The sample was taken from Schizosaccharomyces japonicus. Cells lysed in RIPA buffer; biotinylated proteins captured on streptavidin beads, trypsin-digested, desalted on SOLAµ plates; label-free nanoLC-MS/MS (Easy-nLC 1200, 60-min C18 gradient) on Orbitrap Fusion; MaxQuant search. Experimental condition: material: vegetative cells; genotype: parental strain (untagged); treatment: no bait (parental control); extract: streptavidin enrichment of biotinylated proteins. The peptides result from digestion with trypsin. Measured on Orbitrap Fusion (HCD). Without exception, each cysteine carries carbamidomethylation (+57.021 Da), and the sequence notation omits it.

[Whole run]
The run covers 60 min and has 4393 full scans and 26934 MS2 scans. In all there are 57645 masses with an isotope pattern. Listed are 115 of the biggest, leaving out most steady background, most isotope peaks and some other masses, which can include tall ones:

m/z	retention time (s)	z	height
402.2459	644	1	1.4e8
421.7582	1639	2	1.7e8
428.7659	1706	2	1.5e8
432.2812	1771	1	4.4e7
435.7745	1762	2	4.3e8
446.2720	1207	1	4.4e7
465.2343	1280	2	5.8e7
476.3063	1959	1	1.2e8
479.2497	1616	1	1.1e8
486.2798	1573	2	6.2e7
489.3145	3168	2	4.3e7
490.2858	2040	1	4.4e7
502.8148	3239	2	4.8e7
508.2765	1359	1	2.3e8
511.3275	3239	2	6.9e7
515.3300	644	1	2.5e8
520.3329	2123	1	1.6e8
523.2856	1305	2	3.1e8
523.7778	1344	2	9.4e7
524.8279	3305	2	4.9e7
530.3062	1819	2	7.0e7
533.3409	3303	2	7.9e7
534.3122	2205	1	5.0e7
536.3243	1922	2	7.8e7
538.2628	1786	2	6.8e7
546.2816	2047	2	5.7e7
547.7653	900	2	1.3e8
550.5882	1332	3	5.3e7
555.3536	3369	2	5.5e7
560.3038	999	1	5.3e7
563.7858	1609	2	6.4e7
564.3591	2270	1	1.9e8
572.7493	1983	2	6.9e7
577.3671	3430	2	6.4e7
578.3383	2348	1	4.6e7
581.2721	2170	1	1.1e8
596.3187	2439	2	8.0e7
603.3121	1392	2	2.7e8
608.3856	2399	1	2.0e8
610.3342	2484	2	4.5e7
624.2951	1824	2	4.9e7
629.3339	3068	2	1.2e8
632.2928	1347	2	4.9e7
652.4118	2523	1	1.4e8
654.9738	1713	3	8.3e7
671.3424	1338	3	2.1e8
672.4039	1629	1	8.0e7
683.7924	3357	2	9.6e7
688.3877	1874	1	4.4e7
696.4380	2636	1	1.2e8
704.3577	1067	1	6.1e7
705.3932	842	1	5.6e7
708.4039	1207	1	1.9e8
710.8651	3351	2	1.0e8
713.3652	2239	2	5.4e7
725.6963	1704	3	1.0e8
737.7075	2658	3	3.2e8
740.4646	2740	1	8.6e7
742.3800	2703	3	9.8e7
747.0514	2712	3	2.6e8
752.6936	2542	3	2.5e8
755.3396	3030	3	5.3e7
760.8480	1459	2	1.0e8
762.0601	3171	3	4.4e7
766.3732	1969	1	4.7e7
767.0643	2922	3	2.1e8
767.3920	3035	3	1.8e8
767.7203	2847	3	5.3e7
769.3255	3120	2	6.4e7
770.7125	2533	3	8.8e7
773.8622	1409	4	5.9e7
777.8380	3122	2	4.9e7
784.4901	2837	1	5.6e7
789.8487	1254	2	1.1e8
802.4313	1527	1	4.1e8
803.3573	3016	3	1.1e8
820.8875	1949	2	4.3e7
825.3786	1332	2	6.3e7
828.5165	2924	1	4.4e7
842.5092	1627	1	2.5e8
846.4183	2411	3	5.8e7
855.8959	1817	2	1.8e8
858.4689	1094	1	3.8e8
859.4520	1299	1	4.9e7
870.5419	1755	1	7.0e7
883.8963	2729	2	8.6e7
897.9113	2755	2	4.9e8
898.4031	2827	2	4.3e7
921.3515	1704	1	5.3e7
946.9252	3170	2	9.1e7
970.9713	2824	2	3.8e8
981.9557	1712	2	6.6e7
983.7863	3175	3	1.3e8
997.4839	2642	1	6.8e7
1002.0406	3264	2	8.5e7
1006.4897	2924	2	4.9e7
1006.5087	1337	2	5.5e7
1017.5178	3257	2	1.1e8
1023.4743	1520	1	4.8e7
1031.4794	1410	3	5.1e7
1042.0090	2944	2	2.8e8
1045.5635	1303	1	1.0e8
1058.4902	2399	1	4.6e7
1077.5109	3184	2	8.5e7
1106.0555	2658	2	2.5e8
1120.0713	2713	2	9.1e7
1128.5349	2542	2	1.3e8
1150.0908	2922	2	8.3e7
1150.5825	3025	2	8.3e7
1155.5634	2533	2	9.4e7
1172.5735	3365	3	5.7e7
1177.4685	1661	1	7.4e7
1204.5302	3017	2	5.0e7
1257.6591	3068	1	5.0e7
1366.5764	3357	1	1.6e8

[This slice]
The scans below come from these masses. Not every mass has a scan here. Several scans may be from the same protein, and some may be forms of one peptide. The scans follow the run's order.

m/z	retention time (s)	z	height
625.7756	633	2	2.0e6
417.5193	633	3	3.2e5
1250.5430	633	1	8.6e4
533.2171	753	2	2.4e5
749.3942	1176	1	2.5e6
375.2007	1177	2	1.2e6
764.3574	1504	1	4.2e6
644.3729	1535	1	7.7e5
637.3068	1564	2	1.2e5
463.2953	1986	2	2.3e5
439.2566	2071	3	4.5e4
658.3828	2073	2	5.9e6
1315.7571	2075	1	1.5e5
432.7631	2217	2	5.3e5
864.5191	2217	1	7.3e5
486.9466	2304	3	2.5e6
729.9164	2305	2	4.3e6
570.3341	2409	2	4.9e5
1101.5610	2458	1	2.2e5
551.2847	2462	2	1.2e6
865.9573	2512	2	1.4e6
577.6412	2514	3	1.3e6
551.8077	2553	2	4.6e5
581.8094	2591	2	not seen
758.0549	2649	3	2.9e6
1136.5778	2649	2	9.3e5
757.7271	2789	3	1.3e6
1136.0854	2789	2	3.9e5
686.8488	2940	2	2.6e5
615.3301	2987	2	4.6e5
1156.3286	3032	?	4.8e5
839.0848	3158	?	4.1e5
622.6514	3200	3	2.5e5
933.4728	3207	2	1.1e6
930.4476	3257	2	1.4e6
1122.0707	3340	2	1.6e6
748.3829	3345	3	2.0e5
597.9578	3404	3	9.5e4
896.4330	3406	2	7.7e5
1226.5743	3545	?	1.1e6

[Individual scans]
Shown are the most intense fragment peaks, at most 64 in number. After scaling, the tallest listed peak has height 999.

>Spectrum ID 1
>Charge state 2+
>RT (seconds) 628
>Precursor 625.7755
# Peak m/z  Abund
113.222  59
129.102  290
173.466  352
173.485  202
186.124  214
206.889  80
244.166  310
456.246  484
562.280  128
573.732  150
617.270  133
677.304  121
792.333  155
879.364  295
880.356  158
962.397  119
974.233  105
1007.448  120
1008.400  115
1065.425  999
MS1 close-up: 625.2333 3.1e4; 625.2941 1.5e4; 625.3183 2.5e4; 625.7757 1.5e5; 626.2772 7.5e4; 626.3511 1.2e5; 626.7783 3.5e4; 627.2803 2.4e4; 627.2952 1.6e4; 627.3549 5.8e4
Fragment ions:
ion	m/z
b2	186.12
y4	562.28
prec-NH3++	617.27
y5	677.30
y6	792.33
y7	879.36
b9	962.40
y8	1008.40
y9	1065.43
Call: GKGESDDCINR - confident

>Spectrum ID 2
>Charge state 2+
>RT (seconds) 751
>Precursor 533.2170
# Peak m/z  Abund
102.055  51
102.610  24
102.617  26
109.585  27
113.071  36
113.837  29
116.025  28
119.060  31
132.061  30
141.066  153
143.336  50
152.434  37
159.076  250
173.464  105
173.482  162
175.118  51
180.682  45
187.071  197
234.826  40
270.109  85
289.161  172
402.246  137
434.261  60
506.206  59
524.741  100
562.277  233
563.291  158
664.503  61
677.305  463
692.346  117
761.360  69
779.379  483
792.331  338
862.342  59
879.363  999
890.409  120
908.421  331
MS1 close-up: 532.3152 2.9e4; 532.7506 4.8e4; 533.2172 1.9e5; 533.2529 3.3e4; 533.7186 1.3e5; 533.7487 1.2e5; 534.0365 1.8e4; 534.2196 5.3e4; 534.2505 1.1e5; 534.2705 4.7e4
Against scan 1, the neutral mass is about 185.12 Da lighter. Recurring here: scan 1's y4, y5, y6 and y7.
Fragment ions:
ion	m/z
imm(E)	102.06
a2	159.08
y1	175.12
b2	187.07
y2	289.16
y3	402.25
y4	562.28
y5	677.31
y6	792.33
y7-NH3	862.34
y7	879.36
Call: GESDDCINR - confident
Looks chimeric with: GTESEESISK/2 at m/z 533.75, with y4 434.26, y6 692.35, y7 779.38, y8 908.42

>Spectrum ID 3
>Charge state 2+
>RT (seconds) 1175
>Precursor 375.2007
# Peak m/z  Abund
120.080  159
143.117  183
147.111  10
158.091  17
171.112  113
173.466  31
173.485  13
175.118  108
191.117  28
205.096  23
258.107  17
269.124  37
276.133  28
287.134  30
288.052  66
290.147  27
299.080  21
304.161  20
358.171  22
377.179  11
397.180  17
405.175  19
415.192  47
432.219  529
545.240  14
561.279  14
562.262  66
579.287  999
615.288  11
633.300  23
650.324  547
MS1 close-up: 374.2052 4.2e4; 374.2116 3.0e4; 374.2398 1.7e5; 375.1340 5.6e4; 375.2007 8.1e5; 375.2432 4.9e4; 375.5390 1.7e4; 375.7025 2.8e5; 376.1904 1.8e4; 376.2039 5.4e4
Fragment ions:
ion	m/z
imm(F)	120.08
a2	143.12
y1-NH3	158.09
b2	171.11
y1	175.12
int(FG)	205.10
int(GAE)	258.11
int(AFG)	276.13
y2-NH3	287.13
y5++	290.15
y2	304.16
y3-NH3	358.17
int(FGAE)	405.18
y4-NH3	415.19
y4	432.22
y5-H2O	561.28
y5-NH3	562.26
y5	579.29
y6-NH3	633.30
y6	650.32
Call: VAFGAER - confident

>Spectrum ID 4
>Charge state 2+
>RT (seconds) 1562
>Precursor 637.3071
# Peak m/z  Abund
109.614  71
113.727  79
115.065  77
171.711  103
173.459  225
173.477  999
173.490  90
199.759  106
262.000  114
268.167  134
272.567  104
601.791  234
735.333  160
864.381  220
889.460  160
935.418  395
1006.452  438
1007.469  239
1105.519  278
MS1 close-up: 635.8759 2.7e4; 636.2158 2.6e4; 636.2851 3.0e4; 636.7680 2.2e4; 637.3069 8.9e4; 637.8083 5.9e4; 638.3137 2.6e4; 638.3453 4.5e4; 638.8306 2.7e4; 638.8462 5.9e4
Fragment ions:
ion	m/z
b3	268.17
y11++	601.79
y6	735.33
y7	864.38
y8	935.42
y9	1006.45
y10	1105.52
Call: APVAAEGSEWQ(deam)K - fairly confident

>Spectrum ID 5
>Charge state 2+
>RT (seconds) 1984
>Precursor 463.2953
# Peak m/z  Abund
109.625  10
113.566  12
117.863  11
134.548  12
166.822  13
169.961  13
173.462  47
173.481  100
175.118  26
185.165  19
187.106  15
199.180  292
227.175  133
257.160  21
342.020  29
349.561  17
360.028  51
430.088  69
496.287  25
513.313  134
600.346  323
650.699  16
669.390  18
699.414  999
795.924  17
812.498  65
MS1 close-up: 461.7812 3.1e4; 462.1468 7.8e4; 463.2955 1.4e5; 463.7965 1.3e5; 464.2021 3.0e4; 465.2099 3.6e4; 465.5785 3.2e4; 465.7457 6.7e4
Fragment ions:
ion	m/z
y1	175.12
int(VS)	187.11
a2	199.18
b2	227.18
y4++	257.16
y4-NH3	496.29
y4	513.31
y5	600.35
y6	699.41
y7	812.50
Call: IIVSPLQR - confident

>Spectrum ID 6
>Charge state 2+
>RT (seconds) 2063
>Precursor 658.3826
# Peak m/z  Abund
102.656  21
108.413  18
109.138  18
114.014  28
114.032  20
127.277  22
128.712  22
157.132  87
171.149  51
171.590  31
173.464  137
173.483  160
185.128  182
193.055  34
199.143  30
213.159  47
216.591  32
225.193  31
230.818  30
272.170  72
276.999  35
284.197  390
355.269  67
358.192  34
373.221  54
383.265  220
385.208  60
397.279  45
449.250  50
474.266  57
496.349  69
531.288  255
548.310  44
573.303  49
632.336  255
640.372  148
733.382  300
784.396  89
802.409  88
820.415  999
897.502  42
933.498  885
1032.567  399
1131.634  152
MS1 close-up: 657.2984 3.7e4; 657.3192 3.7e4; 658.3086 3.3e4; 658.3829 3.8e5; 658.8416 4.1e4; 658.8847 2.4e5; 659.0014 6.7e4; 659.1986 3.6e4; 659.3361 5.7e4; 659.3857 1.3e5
Fragment ions:
ion	m/z
a2	157.13
int(VV-CO)	171.15
b2	185.13
int(VV)	199.14
int(IV)	213.16
y2	272.17
b3	284.20
a4	355.27
y7-H2O++	358.19
y3	373.22
b4	383.27
y4	474.27
b5	496.35
y5	531.29
y6	632.34
y7	733.38
y8-H2O	802.41
y8	820.42
y9	933.50
y10	1032.57
y11	1131.63
Call: AIVVLSTTGTTPR - confident

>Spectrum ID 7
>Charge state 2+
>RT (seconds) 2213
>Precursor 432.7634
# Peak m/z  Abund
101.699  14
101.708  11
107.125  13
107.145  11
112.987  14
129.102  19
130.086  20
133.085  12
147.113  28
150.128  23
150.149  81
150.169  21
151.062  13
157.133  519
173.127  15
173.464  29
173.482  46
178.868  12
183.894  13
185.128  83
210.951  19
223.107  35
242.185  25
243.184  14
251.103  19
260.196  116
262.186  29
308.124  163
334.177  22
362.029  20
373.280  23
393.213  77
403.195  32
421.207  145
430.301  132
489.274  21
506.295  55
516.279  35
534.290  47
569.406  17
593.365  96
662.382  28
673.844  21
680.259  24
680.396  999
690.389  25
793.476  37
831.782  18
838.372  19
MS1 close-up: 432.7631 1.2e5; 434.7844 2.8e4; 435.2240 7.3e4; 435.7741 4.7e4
Fragment ions:
ion	m/z
y1-H2O	129.10
y1-NH3	130.09
y1	147.11
a2	157.13
b2	185.13
int(SY-CO)	223.11
y2-H2O	242.19
int(SY)	251.10
y2	260.20
int(SYG)	308.12
int(YGL)	334.18
y3	373.28
int(ISYG)	421.21
y4	430.30
y5	593.37
y6-H2O	662.38
y6	680.40
y7	793.48
Call: AISYGLLK - confident

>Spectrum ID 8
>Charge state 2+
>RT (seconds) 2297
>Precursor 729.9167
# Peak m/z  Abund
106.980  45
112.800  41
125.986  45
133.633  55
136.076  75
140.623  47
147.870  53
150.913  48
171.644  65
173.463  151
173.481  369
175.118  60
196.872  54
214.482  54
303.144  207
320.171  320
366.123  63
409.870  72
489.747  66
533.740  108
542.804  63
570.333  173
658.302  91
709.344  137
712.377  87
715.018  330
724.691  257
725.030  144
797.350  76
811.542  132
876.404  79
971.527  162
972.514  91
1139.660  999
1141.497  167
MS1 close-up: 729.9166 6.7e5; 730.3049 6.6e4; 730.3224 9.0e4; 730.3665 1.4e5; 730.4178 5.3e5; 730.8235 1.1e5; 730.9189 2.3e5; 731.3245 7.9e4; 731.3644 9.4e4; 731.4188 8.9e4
Fragment ions:
ion	m/z
imm(Y)	136.08
y1	175.12
b2-NH3	303.14
b2	320.17
b9++	542.80
y10++	570.33
y7	811.54
b8	971.53
y10	1139.66
Call: YRPACPIILVTR - fairly confident

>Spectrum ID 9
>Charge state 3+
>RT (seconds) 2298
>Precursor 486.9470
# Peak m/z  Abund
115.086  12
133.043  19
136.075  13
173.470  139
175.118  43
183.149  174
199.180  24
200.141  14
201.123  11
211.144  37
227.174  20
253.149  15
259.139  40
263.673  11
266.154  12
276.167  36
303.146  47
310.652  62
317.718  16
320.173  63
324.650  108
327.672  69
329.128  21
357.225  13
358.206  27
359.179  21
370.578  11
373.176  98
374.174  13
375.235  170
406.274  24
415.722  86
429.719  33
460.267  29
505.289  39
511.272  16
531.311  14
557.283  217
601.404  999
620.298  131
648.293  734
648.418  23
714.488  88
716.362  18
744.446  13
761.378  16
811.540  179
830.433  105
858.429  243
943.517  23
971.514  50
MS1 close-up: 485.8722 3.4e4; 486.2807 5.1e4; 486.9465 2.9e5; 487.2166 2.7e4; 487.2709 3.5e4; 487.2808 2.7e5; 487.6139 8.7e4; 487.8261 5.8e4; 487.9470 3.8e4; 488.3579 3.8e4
The same neutral mass as scan 8, in a different charge state and at about the same time. Shared peaks include scan 8's b2, b8, y1 and y7.
Fragment ions:
ion	m/z
imm(C(cam))	133.04
imm(Y)	136.08
y1	175.12
int(PI-CO)	183.15
int(II-CO)	199.18
int(VT)	201.12
int(PI)	211.14
int(II)	227.17
y2-NH3	259.14
y2	276.17
b2-NH3	303.15
b2	320.17
b5++	324.65
int(PAC)	329.13
y3-H2O	357.23
y3-NH3	358.21
b6++	373.18
y3	375.24
y7++	406.27
b7++	429.72
y5	601.40
a5	620.30
b5	648.29
y6	714.49
y7	811.54
a7	830.43
b7	858.43
a8	943.52
b8	971.51
Call: YRPACPIILVTR - confident

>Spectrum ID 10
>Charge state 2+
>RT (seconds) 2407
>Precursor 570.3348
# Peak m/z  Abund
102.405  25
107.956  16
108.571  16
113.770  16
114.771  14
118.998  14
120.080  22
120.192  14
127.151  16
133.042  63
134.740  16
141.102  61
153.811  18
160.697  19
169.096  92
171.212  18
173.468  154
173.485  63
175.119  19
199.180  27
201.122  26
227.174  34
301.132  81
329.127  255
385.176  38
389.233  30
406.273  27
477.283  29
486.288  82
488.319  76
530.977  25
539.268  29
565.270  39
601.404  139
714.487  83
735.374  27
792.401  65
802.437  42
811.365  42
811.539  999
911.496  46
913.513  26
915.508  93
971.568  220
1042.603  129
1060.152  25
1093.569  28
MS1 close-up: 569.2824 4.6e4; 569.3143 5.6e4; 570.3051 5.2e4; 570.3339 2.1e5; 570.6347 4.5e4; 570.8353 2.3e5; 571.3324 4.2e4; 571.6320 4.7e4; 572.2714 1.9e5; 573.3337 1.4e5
Against scan 9, the neutral mass is about 319.16 Da lighter. The peaks in common include that scan's y1, y5, y6, y7 and y7++. Moved by the same mass: that scan's b5 to 329.13 (b3 here), b7 to 539.27 (b5 here).
Fragment ions:
ion	m/z
imm(C(cam))	133.04
a2	141.10
b2	169.10
y1	175.12
int(II-CO)	199.18
int(VT)	201.12
int(II)	227.17
a3	301.13
b3	329.13
y7++	406.27
y8-H2O++	477.28
y8++	486.29
y4	488.32
b5	539.27
y5	601.40
y6	714.49
y7	811.54
y8	971.57
y9	1042.60
Call: PACPIILVTR - confident

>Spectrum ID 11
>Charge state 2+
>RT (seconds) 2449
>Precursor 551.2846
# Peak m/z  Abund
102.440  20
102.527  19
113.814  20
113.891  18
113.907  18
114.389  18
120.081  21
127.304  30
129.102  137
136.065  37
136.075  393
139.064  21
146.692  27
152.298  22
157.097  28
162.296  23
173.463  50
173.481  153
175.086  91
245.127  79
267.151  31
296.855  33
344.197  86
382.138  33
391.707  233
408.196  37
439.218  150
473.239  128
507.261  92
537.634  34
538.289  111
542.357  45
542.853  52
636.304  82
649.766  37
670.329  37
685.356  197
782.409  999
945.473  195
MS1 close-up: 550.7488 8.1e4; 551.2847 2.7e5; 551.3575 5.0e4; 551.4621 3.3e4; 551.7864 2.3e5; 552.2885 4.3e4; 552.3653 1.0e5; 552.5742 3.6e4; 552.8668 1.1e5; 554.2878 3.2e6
Fragment ions:
ion	m/z
imm(F)	120.08
a2	129.10
imm(Y)	136.08
b2	157.10
int(PF)	245.13
int(PFV)	344.20
y6++	391.71
y3	439.22
y7++	473.24
int(VYPF)	507.26
y4	538.29
int(PFVYE)	636.30
y5	685.36
y6	782.41
y7	945.47
Call: GVYPFVYEK - confident

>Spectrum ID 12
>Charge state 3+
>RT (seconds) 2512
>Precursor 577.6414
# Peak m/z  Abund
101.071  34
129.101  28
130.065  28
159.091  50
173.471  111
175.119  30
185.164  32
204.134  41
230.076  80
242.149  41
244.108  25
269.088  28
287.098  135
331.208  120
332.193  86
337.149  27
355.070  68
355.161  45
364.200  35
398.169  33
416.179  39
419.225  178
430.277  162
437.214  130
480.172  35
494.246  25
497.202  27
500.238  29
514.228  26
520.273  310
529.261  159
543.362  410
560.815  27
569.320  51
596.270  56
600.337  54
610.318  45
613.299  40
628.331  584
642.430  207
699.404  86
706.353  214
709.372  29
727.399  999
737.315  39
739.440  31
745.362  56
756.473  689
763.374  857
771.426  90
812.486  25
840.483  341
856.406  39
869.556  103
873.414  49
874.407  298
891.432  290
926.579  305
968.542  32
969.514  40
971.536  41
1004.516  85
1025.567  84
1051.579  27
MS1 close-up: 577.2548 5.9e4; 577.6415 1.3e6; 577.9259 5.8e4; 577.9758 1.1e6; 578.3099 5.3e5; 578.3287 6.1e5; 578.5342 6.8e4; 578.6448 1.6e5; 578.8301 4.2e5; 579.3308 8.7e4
Fragment ions:
ion	m/z
imm(Q)	101.07
y1-H2O	129.10
imm(W)	159.09
y2	204.13
int(IQ)	242.15
int(GW)	244.11
y4	332.19
b7++	364.20
b4-H2O	398.17
b4	416.18
y5	419.23
y9-H2O++	437.21
y10-NH3++	494.25
y6	520.27
b5	529.26
a6	600.34
b6-H2O	610.32
b6	628.33
a7	699.40
y7	706.35
b7	727.40
y8-H2O	745.36
y8	763.37
a8	812.49
b8	840.48
y9-H2O	873.41
y9-NH3	874.41
y9	891.43
b9	968.54
y10	1004.52
b10	1025.57
Call: KGDDIVVIQGWTSGAGK - confident
Looks chimeric with: DNGLNVIVGVR/2 at m/z 578.33, with y1 175.12, b2 230.08, b3 287.10, y3 331.21, y4 430.28, b5 514.23, y5 543.36, b6 613.30, y6 642.43, y7 756.47, y8 869.56, y9 926.58

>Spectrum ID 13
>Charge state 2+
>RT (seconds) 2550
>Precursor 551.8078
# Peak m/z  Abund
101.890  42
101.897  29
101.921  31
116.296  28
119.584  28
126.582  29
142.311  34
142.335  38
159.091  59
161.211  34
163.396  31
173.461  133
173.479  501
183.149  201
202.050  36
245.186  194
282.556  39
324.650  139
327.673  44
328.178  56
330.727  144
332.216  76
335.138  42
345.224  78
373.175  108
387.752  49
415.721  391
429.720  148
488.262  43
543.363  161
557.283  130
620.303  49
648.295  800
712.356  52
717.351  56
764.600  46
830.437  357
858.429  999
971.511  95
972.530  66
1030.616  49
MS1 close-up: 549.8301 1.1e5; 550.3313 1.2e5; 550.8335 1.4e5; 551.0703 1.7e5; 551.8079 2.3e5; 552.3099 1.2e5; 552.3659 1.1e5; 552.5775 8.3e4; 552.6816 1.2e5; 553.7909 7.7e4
Against scan 9, the neutral mass is about 356.22 Da lighter. Shared peaks include scan 9's b5, b5++, b6++, b7, b7++ and b8. Shifted by that mass: that scan's y5 to 245.19 (y2 here).
Fragment ions:
ion	m/z
y2	245.19
b5++	324.65
b6++	373.18
b7++	429.72
b4	488.26
b5	648.30
a7	830.44
b7	858.43
b8	971.51
Call: YRPACPIIL - confident

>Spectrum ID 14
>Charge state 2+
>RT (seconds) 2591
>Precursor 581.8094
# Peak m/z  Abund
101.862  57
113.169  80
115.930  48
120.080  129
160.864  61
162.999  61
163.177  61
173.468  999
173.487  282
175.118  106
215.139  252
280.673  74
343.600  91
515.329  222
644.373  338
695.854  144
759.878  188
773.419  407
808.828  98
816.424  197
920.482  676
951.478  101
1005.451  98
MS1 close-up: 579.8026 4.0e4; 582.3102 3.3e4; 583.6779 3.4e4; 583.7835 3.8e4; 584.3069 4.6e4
Fragment ions:
ion	m/z
imm(F)	120.08
y1	175.12
a2	215.14
y4	515.33
y5	644.37
y6	773.42
y7	920.48
Call: EIFEENLIR - confident

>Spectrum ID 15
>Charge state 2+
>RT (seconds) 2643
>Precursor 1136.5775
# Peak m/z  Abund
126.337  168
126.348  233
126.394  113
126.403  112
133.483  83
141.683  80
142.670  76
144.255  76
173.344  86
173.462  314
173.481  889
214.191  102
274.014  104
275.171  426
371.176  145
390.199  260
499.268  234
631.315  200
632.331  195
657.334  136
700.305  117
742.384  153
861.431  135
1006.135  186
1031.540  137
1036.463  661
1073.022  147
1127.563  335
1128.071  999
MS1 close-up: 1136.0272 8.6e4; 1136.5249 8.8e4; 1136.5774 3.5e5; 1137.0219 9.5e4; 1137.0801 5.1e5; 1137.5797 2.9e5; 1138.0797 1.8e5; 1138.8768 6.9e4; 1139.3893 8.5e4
Fragment ions:
ion	m/z
y3	275.17
int(PLC)	371.18
y4	390.20
b4	499.27
y6	632.33
y9	861.43
y11	1031.54
prec-H2O++	1127.56
prec-NH3++	1128.07
Call: KPLCPTETTAAAAVAASLEN(deam)GAK - fairly confident

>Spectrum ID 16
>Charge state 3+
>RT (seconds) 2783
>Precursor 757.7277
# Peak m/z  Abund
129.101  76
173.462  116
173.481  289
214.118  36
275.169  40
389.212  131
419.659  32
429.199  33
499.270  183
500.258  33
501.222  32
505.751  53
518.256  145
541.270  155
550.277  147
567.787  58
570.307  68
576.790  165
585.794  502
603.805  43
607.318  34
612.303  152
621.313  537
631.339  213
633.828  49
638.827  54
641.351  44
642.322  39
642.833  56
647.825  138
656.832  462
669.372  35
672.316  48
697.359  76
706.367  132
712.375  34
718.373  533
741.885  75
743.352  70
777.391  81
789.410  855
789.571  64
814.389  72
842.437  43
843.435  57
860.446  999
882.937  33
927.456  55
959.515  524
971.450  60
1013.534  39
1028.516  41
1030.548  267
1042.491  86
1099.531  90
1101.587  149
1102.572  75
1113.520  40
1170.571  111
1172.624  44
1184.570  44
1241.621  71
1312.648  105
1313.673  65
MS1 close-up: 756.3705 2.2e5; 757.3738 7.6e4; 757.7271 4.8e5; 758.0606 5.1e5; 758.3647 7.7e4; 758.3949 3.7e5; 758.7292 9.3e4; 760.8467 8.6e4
Against scan 15, this peptide measures about 0.98 Da lighter. The peaks in common include that scan's b4 and y3. Shifted by that mass: that scan's y4 to 389.21, y6 to 631.34, y9 to 860.45, y11 to 1030.55.
Fragment ions:
ion	m/z
y1-H2O	129.10
int(AAA)	214.12
y3	275.17
y4	389.21
int(PTET)	429.20
b4	499.27
y5-NH3	501.22
b9-H2O++	505.75
y5	518.26
b10-H2O++	541.27
b10++	550.28
b11-H2O++	576.79
b11++	585.79
b12-H2O++	612.30
b12++	621.31
y6	631.34
b13-H2O++	647.83
b13++	656.83
a6	669.37
b6	697.36
b14++	706.37
y7	718.37
b15++	741.89
b16++	777.39
y8	789.41
y9-H2O	842.44
y9	860.45
b8	927.46
y10	959.52
y11-NH3	1013.53
b9	1028.52
y11	1030.55
b10	1099.53
y12	1101.59
b11	1170.57
y13	1172.62
b12	1241.62
b13	1312.65
Call: KPLCPTETTAAAAVAASLENGAK - confident

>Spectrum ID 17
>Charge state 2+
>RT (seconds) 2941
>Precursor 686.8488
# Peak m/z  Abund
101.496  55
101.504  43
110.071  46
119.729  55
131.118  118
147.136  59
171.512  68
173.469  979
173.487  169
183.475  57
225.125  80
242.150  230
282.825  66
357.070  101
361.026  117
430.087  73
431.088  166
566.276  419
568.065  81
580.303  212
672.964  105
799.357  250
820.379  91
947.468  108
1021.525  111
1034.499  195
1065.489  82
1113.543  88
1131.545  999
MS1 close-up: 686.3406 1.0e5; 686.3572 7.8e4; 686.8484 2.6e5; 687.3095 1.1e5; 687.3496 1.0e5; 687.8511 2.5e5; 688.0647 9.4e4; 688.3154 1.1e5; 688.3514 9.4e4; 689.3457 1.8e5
Fragment ions:
ion	m/z
b2-NH3	225.13
b2	242.15
y9++	566.28
y7	947.47
y8	1034.50
y9-H2O	1113.54
y9	1131.55
Call: LQPSGEWEIWK - fairly confident

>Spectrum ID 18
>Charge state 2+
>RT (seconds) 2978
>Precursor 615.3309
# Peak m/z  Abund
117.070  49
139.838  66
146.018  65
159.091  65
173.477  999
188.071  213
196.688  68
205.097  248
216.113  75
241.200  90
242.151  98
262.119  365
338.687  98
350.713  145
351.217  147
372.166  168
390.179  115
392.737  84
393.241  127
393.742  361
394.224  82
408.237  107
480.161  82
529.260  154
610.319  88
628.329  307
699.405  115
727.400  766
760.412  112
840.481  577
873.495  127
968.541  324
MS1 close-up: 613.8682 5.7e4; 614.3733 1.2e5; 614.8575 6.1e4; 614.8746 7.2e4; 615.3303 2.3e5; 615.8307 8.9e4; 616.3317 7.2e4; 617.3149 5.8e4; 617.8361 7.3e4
Compared with scan 12, this peptide measures about 501.26 Da lighter. Shared peaks include scan 12's b5, b6, b7, b8 and b9. Shifted by that mass: that scan's y7 to 205.10 (y1 here), y8 to 262.12 (y2 here), y9 to 390.18 (y3 here).
Fragment ions:
ion	m/z
imm(W)	159.09
y1	205.10
int(IQ)	242.15
y2	262.12
y3-H2O	372.17
y3	390.18
b5	529.26
b6-H2O	610.32
b6	628.33
a7	699.41
b7	727.40
b8	840.48
b9	968.54
Call: KGDDIVVIQGW - confident

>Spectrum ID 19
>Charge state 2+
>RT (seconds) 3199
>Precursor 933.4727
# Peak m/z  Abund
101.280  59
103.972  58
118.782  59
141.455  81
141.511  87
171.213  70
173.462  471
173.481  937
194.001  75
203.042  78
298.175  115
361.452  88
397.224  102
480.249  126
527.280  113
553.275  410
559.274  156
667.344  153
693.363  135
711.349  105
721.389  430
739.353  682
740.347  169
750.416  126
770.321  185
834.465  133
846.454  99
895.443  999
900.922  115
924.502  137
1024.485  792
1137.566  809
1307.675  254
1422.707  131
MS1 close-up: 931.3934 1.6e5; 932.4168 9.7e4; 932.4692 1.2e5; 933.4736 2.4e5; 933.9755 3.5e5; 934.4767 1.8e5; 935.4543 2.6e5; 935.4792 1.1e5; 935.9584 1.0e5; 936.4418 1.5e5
Fragment ions:
ion	m/z
b3-H2O	298.18
y4	553.28
b5	559.27
y5	739.35
y7	895.44
y8	1024.49
y9	1137.57
y11	1307.68
y12	1422.71
Call: LTTQDGLLEGVWSYQR - fairly confident

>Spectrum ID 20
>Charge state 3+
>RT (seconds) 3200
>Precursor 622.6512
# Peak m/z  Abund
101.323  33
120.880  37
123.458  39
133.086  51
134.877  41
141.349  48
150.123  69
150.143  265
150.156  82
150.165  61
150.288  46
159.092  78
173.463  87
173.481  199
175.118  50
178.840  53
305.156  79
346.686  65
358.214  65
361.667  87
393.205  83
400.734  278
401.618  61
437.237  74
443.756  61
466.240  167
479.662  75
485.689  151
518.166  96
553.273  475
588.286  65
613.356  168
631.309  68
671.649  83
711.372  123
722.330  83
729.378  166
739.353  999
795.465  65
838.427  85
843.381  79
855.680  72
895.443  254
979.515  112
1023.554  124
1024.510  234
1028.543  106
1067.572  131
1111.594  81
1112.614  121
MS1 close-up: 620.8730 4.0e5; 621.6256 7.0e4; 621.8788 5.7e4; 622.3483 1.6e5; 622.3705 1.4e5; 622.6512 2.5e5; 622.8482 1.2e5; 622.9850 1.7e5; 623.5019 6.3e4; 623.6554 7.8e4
Same neutral mass as scan 19, in a different charge state and at about the same time. Shared peaks include scan 19's y4, y5 and y7.
Fragment ions:
ion	m/z
imm(W)	159.09
y1	175.12
y5-NH3++	361.67
y3	466.24
y4	553.27
b7-H2O	711.37
y5-NH3	722.33
b7	729.38
y5	739.35
y6	838.43
y7	895.44
Call: LTTQDGLLEGVWSYQR - fairly confident

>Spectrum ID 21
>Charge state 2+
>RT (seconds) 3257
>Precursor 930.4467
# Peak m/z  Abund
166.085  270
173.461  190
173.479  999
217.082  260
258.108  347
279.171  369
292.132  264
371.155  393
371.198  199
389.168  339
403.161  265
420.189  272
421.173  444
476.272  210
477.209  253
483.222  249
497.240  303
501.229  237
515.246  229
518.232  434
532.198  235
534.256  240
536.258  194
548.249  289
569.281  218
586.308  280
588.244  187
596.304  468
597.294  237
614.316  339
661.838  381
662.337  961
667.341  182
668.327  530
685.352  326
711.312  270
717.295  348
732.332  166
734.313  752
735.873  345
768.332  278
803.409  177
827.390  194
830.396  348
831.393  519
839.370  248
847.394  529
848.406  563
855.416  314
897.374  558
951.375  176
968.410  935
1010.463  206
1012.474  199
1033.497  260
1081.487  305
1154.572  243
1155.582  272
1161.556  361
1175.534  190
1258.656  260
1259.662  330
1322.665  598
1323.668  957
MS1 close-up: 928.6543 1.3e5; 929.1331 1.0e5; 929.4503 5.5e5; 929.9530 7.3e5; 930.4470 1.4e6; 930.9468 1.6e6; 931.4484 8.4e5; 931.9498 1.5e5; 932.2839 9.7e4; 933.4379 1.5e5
Fragment ions:
ion	m/z
y1	166.09
y2	279.17
int(AYG)	292.13
int(YQE-H2O)	403.16
int(QQY)	420.19
int(YQE)	421.17
int(YGQQ)	477.21
b5-H2O	483.22
b5	501.23
int(YQEL)	534.26
int(QQYQ)	548.25
b6-H2O	596.30
b6-NH3	597.29
b6	614.32
b7-H2O	667.34
b7-NH3	668.33
b7	685.35
y6	827.39
b8-H2O	830.40
b8-NH3	831.39
b8	848.41
y8	1012.47
b10	1033.50
b11	1161.56
y9	1175.53
Call: VAENSIAYGQQYQELF - confident

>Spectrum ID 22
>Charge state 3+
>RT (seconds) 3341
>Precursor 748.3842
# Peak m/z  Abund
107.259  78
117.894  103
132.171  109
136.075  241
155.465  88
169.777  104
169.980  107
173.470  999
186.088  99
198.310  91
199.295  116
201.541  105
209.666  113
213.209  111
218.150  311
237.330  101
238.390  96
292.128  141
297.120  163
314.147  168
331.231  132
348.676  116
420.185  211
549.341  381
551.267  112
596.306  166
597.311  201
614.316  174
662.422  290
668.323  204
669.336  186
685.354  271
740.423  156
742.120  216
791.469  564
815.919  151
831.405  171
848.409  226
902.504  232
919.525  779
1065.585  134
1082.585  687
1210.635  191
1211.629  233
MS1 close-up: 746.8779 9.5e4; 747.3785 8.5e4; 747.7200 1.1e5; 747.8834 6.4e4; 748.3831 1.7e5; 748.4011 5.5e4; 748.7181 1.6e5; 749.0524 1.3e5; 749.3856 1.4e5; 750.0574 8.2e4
Compared with scan 21, the neutral mass is about 383.25 Da heavier. Shared peaks include that scan's b6, b7 and b8. Moved by the same mass: scan 21's y1 to 549.34 (y5 here), y2 to 662.42 (y6 here), y6 to 1210.64 (y10 here).
Fragment ions:
ion	m/z
imm(Y)	136.08
int(GQ)	186.09
y2	218.15
int(QY)	292.13
int(GQQ)	314.15
y3	331.23
int(QQY)	420.19
y5	549.34
b6-H2O	596.31
y10-NH3++	597.31
b6	614.32
y6	662.42
b7-NH3	668.32
b7	685.35
y7	791.47
b8-NH3	831.41
b8	848.41
y8-NH3	902.50
y8	919.53
y9	1082.59
y10	1210.64
y10 13C	1211.63
Call: VAENSIAYGQQYQELFAIAK - confident

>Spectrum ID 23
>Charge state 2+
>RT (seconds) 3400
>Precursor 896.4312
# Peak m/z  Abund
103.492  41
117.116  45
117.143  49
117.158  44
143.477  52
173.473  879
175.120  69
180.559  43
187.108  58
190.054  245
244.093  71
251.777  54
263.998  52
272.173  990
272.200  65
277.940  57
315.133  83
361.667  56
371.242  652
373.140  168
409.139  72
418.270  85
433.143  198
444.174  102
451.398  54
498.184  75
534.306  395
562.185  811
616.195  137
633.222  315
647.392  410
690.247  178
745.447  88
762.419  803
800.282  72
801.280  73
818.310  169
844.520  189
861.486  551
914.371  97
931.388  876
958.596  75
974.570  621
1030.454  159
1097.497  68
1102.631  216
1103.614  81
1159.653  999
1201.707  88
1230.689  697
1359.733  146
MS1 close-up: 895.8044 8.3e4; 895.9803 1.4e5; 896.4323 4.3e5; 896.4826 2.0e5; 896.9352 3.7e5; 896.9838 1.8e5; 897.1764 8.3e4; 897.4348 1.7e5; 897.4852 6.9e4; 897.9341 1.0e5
Fragment ions:
ion	m/z
y1	175.12
b1	190.05
int(EN)	244.09
y2	272.17
int(NEA)	315.13
y3	371.24
int(ENE)	373.14
b3	433.14
int(ENEA)	444.17
b4-CH4SO	498.18
y4	534.31
b4	562.19
b5-NH3	616.20
b5	633.22
y5	647.39
b6	690.25
y6	762.42
b7-NH3	801.28
b7	818.31
y7	861.49
b8	931.39
y8	974.57
b9	1030.45
y9	1102.63
y10	1159.65
y11	1230.69
y12	1359.73
Call: (ac)-M(ox)ENEAGQLVDLYVPR - confident

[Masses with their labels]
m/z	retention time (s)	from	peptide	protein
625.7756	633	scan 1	GKGESDDCINR	rps21
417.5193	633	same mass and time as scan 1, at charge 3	GKGESDDCINR	rps21
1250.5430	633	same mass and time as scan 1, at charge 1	GKGESDDCINR	rps21
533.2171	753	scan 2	GESDDCINR	rps21
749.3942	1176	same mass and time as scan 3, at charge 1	VAFGAER	pyk1
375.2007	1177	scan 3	VAFGAER	pyk1
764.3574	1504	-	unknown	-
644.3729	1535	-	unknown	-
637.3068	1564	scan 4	APVAAEGSEWQ(deam)K	pyk1
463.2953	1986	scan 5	IIVSPLQR	Phosphoglycerate mutase (B6K2W0)
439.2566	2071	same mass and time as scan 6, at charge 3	AIVVLSTTGTTPR	pyk1
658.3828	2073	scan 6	AIVVLSTTGTTPR	pyk1
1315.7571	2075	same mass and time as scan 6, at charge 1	AIVVLSTTGTTPR	pyk1
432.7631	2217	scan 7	AISYGLLK	pyk1
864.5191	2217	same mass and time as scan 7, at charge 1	AISYGLLK	pyk1
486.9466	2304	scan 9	YRPACPIILVTR	pyk1
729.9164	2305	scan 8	YRPACPIILVTR	pyk1
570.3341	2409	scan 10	PACPIILVTR	pyk1
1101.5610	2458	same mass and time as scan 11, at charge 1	GVYPFVYEK	pyk1
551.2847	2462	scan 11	GVYPFVYEK	pyk1
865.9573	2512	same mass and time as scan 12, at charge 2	KGDDIVVIQGWTSGAGK	pyk1
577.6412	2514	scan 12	KGDDIVVIQGWTSGAGK	pyk1
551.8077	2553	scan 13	YRPACPIIL	pyk1
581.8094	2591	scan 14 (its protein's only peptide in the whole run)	EIFEENLIR	Mismatch-binding protein cmb1 (B6K0K1) (rests on one peptide)
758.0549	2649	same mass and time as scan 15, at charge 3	KPLCPTETTAAAAVAASLEN(deam)GAK	pyk1
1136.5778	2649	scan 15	KPLCPTETTAAAAVAASLEN(deam)GAK	pyk1
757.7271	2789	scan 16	KPLCPTETTAAAAVAASLENGAK	pyk1
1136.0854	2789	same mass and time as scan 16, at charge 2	KPLCPTETTAAAAVAASLENGAK	pyk1
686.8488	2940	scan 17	LQPSGEWEIWK	Phosphoglycerate mutase (B6K2W0)
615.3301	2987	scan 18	KGDDIVVIQGW	pyk1
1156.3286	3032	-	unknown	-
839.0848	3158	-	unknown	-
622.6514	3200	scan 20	LTTQDGLLEGVWSYQR	rps21
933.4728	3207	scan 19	LTTQDGLLEGVWSYQR	rps21
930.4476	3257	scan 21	VAENSIAYGQQYQELF	pyk1
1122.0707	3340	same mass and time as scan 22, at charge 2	VAENSIAYGQQYQELFAIAK	pyk1
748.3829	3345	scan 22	VAENSIAYGQQYQELFAIAK	pyk1
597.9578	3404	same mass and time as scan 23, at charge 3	(ac)-M(ox)ENEAGQLVDLYVPR	rps21
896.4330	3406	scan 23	(ac)-M(ox)ENEAGQLVDLYVPR	rps21
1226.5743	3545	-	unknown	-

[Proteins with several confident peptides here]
- Scans 1, 2, 19, 20 and 23: 4 peptides of 40S ribosomal protein S21 (rps21, B6K646). These scans cover residues 1-15 and 61-87 of its 87 residues.
- Scans 3, 4, 6, 7, 8, 9, 10, 11, 12, 13, 15, 16, 18, 21 and 22: 13 peptides of Pyruvate kinase (pyk1, B6K173). These scans cover residues 361-416, 421-432, 445-465 and 471-502 of its 511 residues.
- Scans 5 and 17: 2 peptides of Phosphoglycerate mutase (SJAG_03759, B6K2W0). These scans cover residues 61-68 and 109-119 of its 219 residues.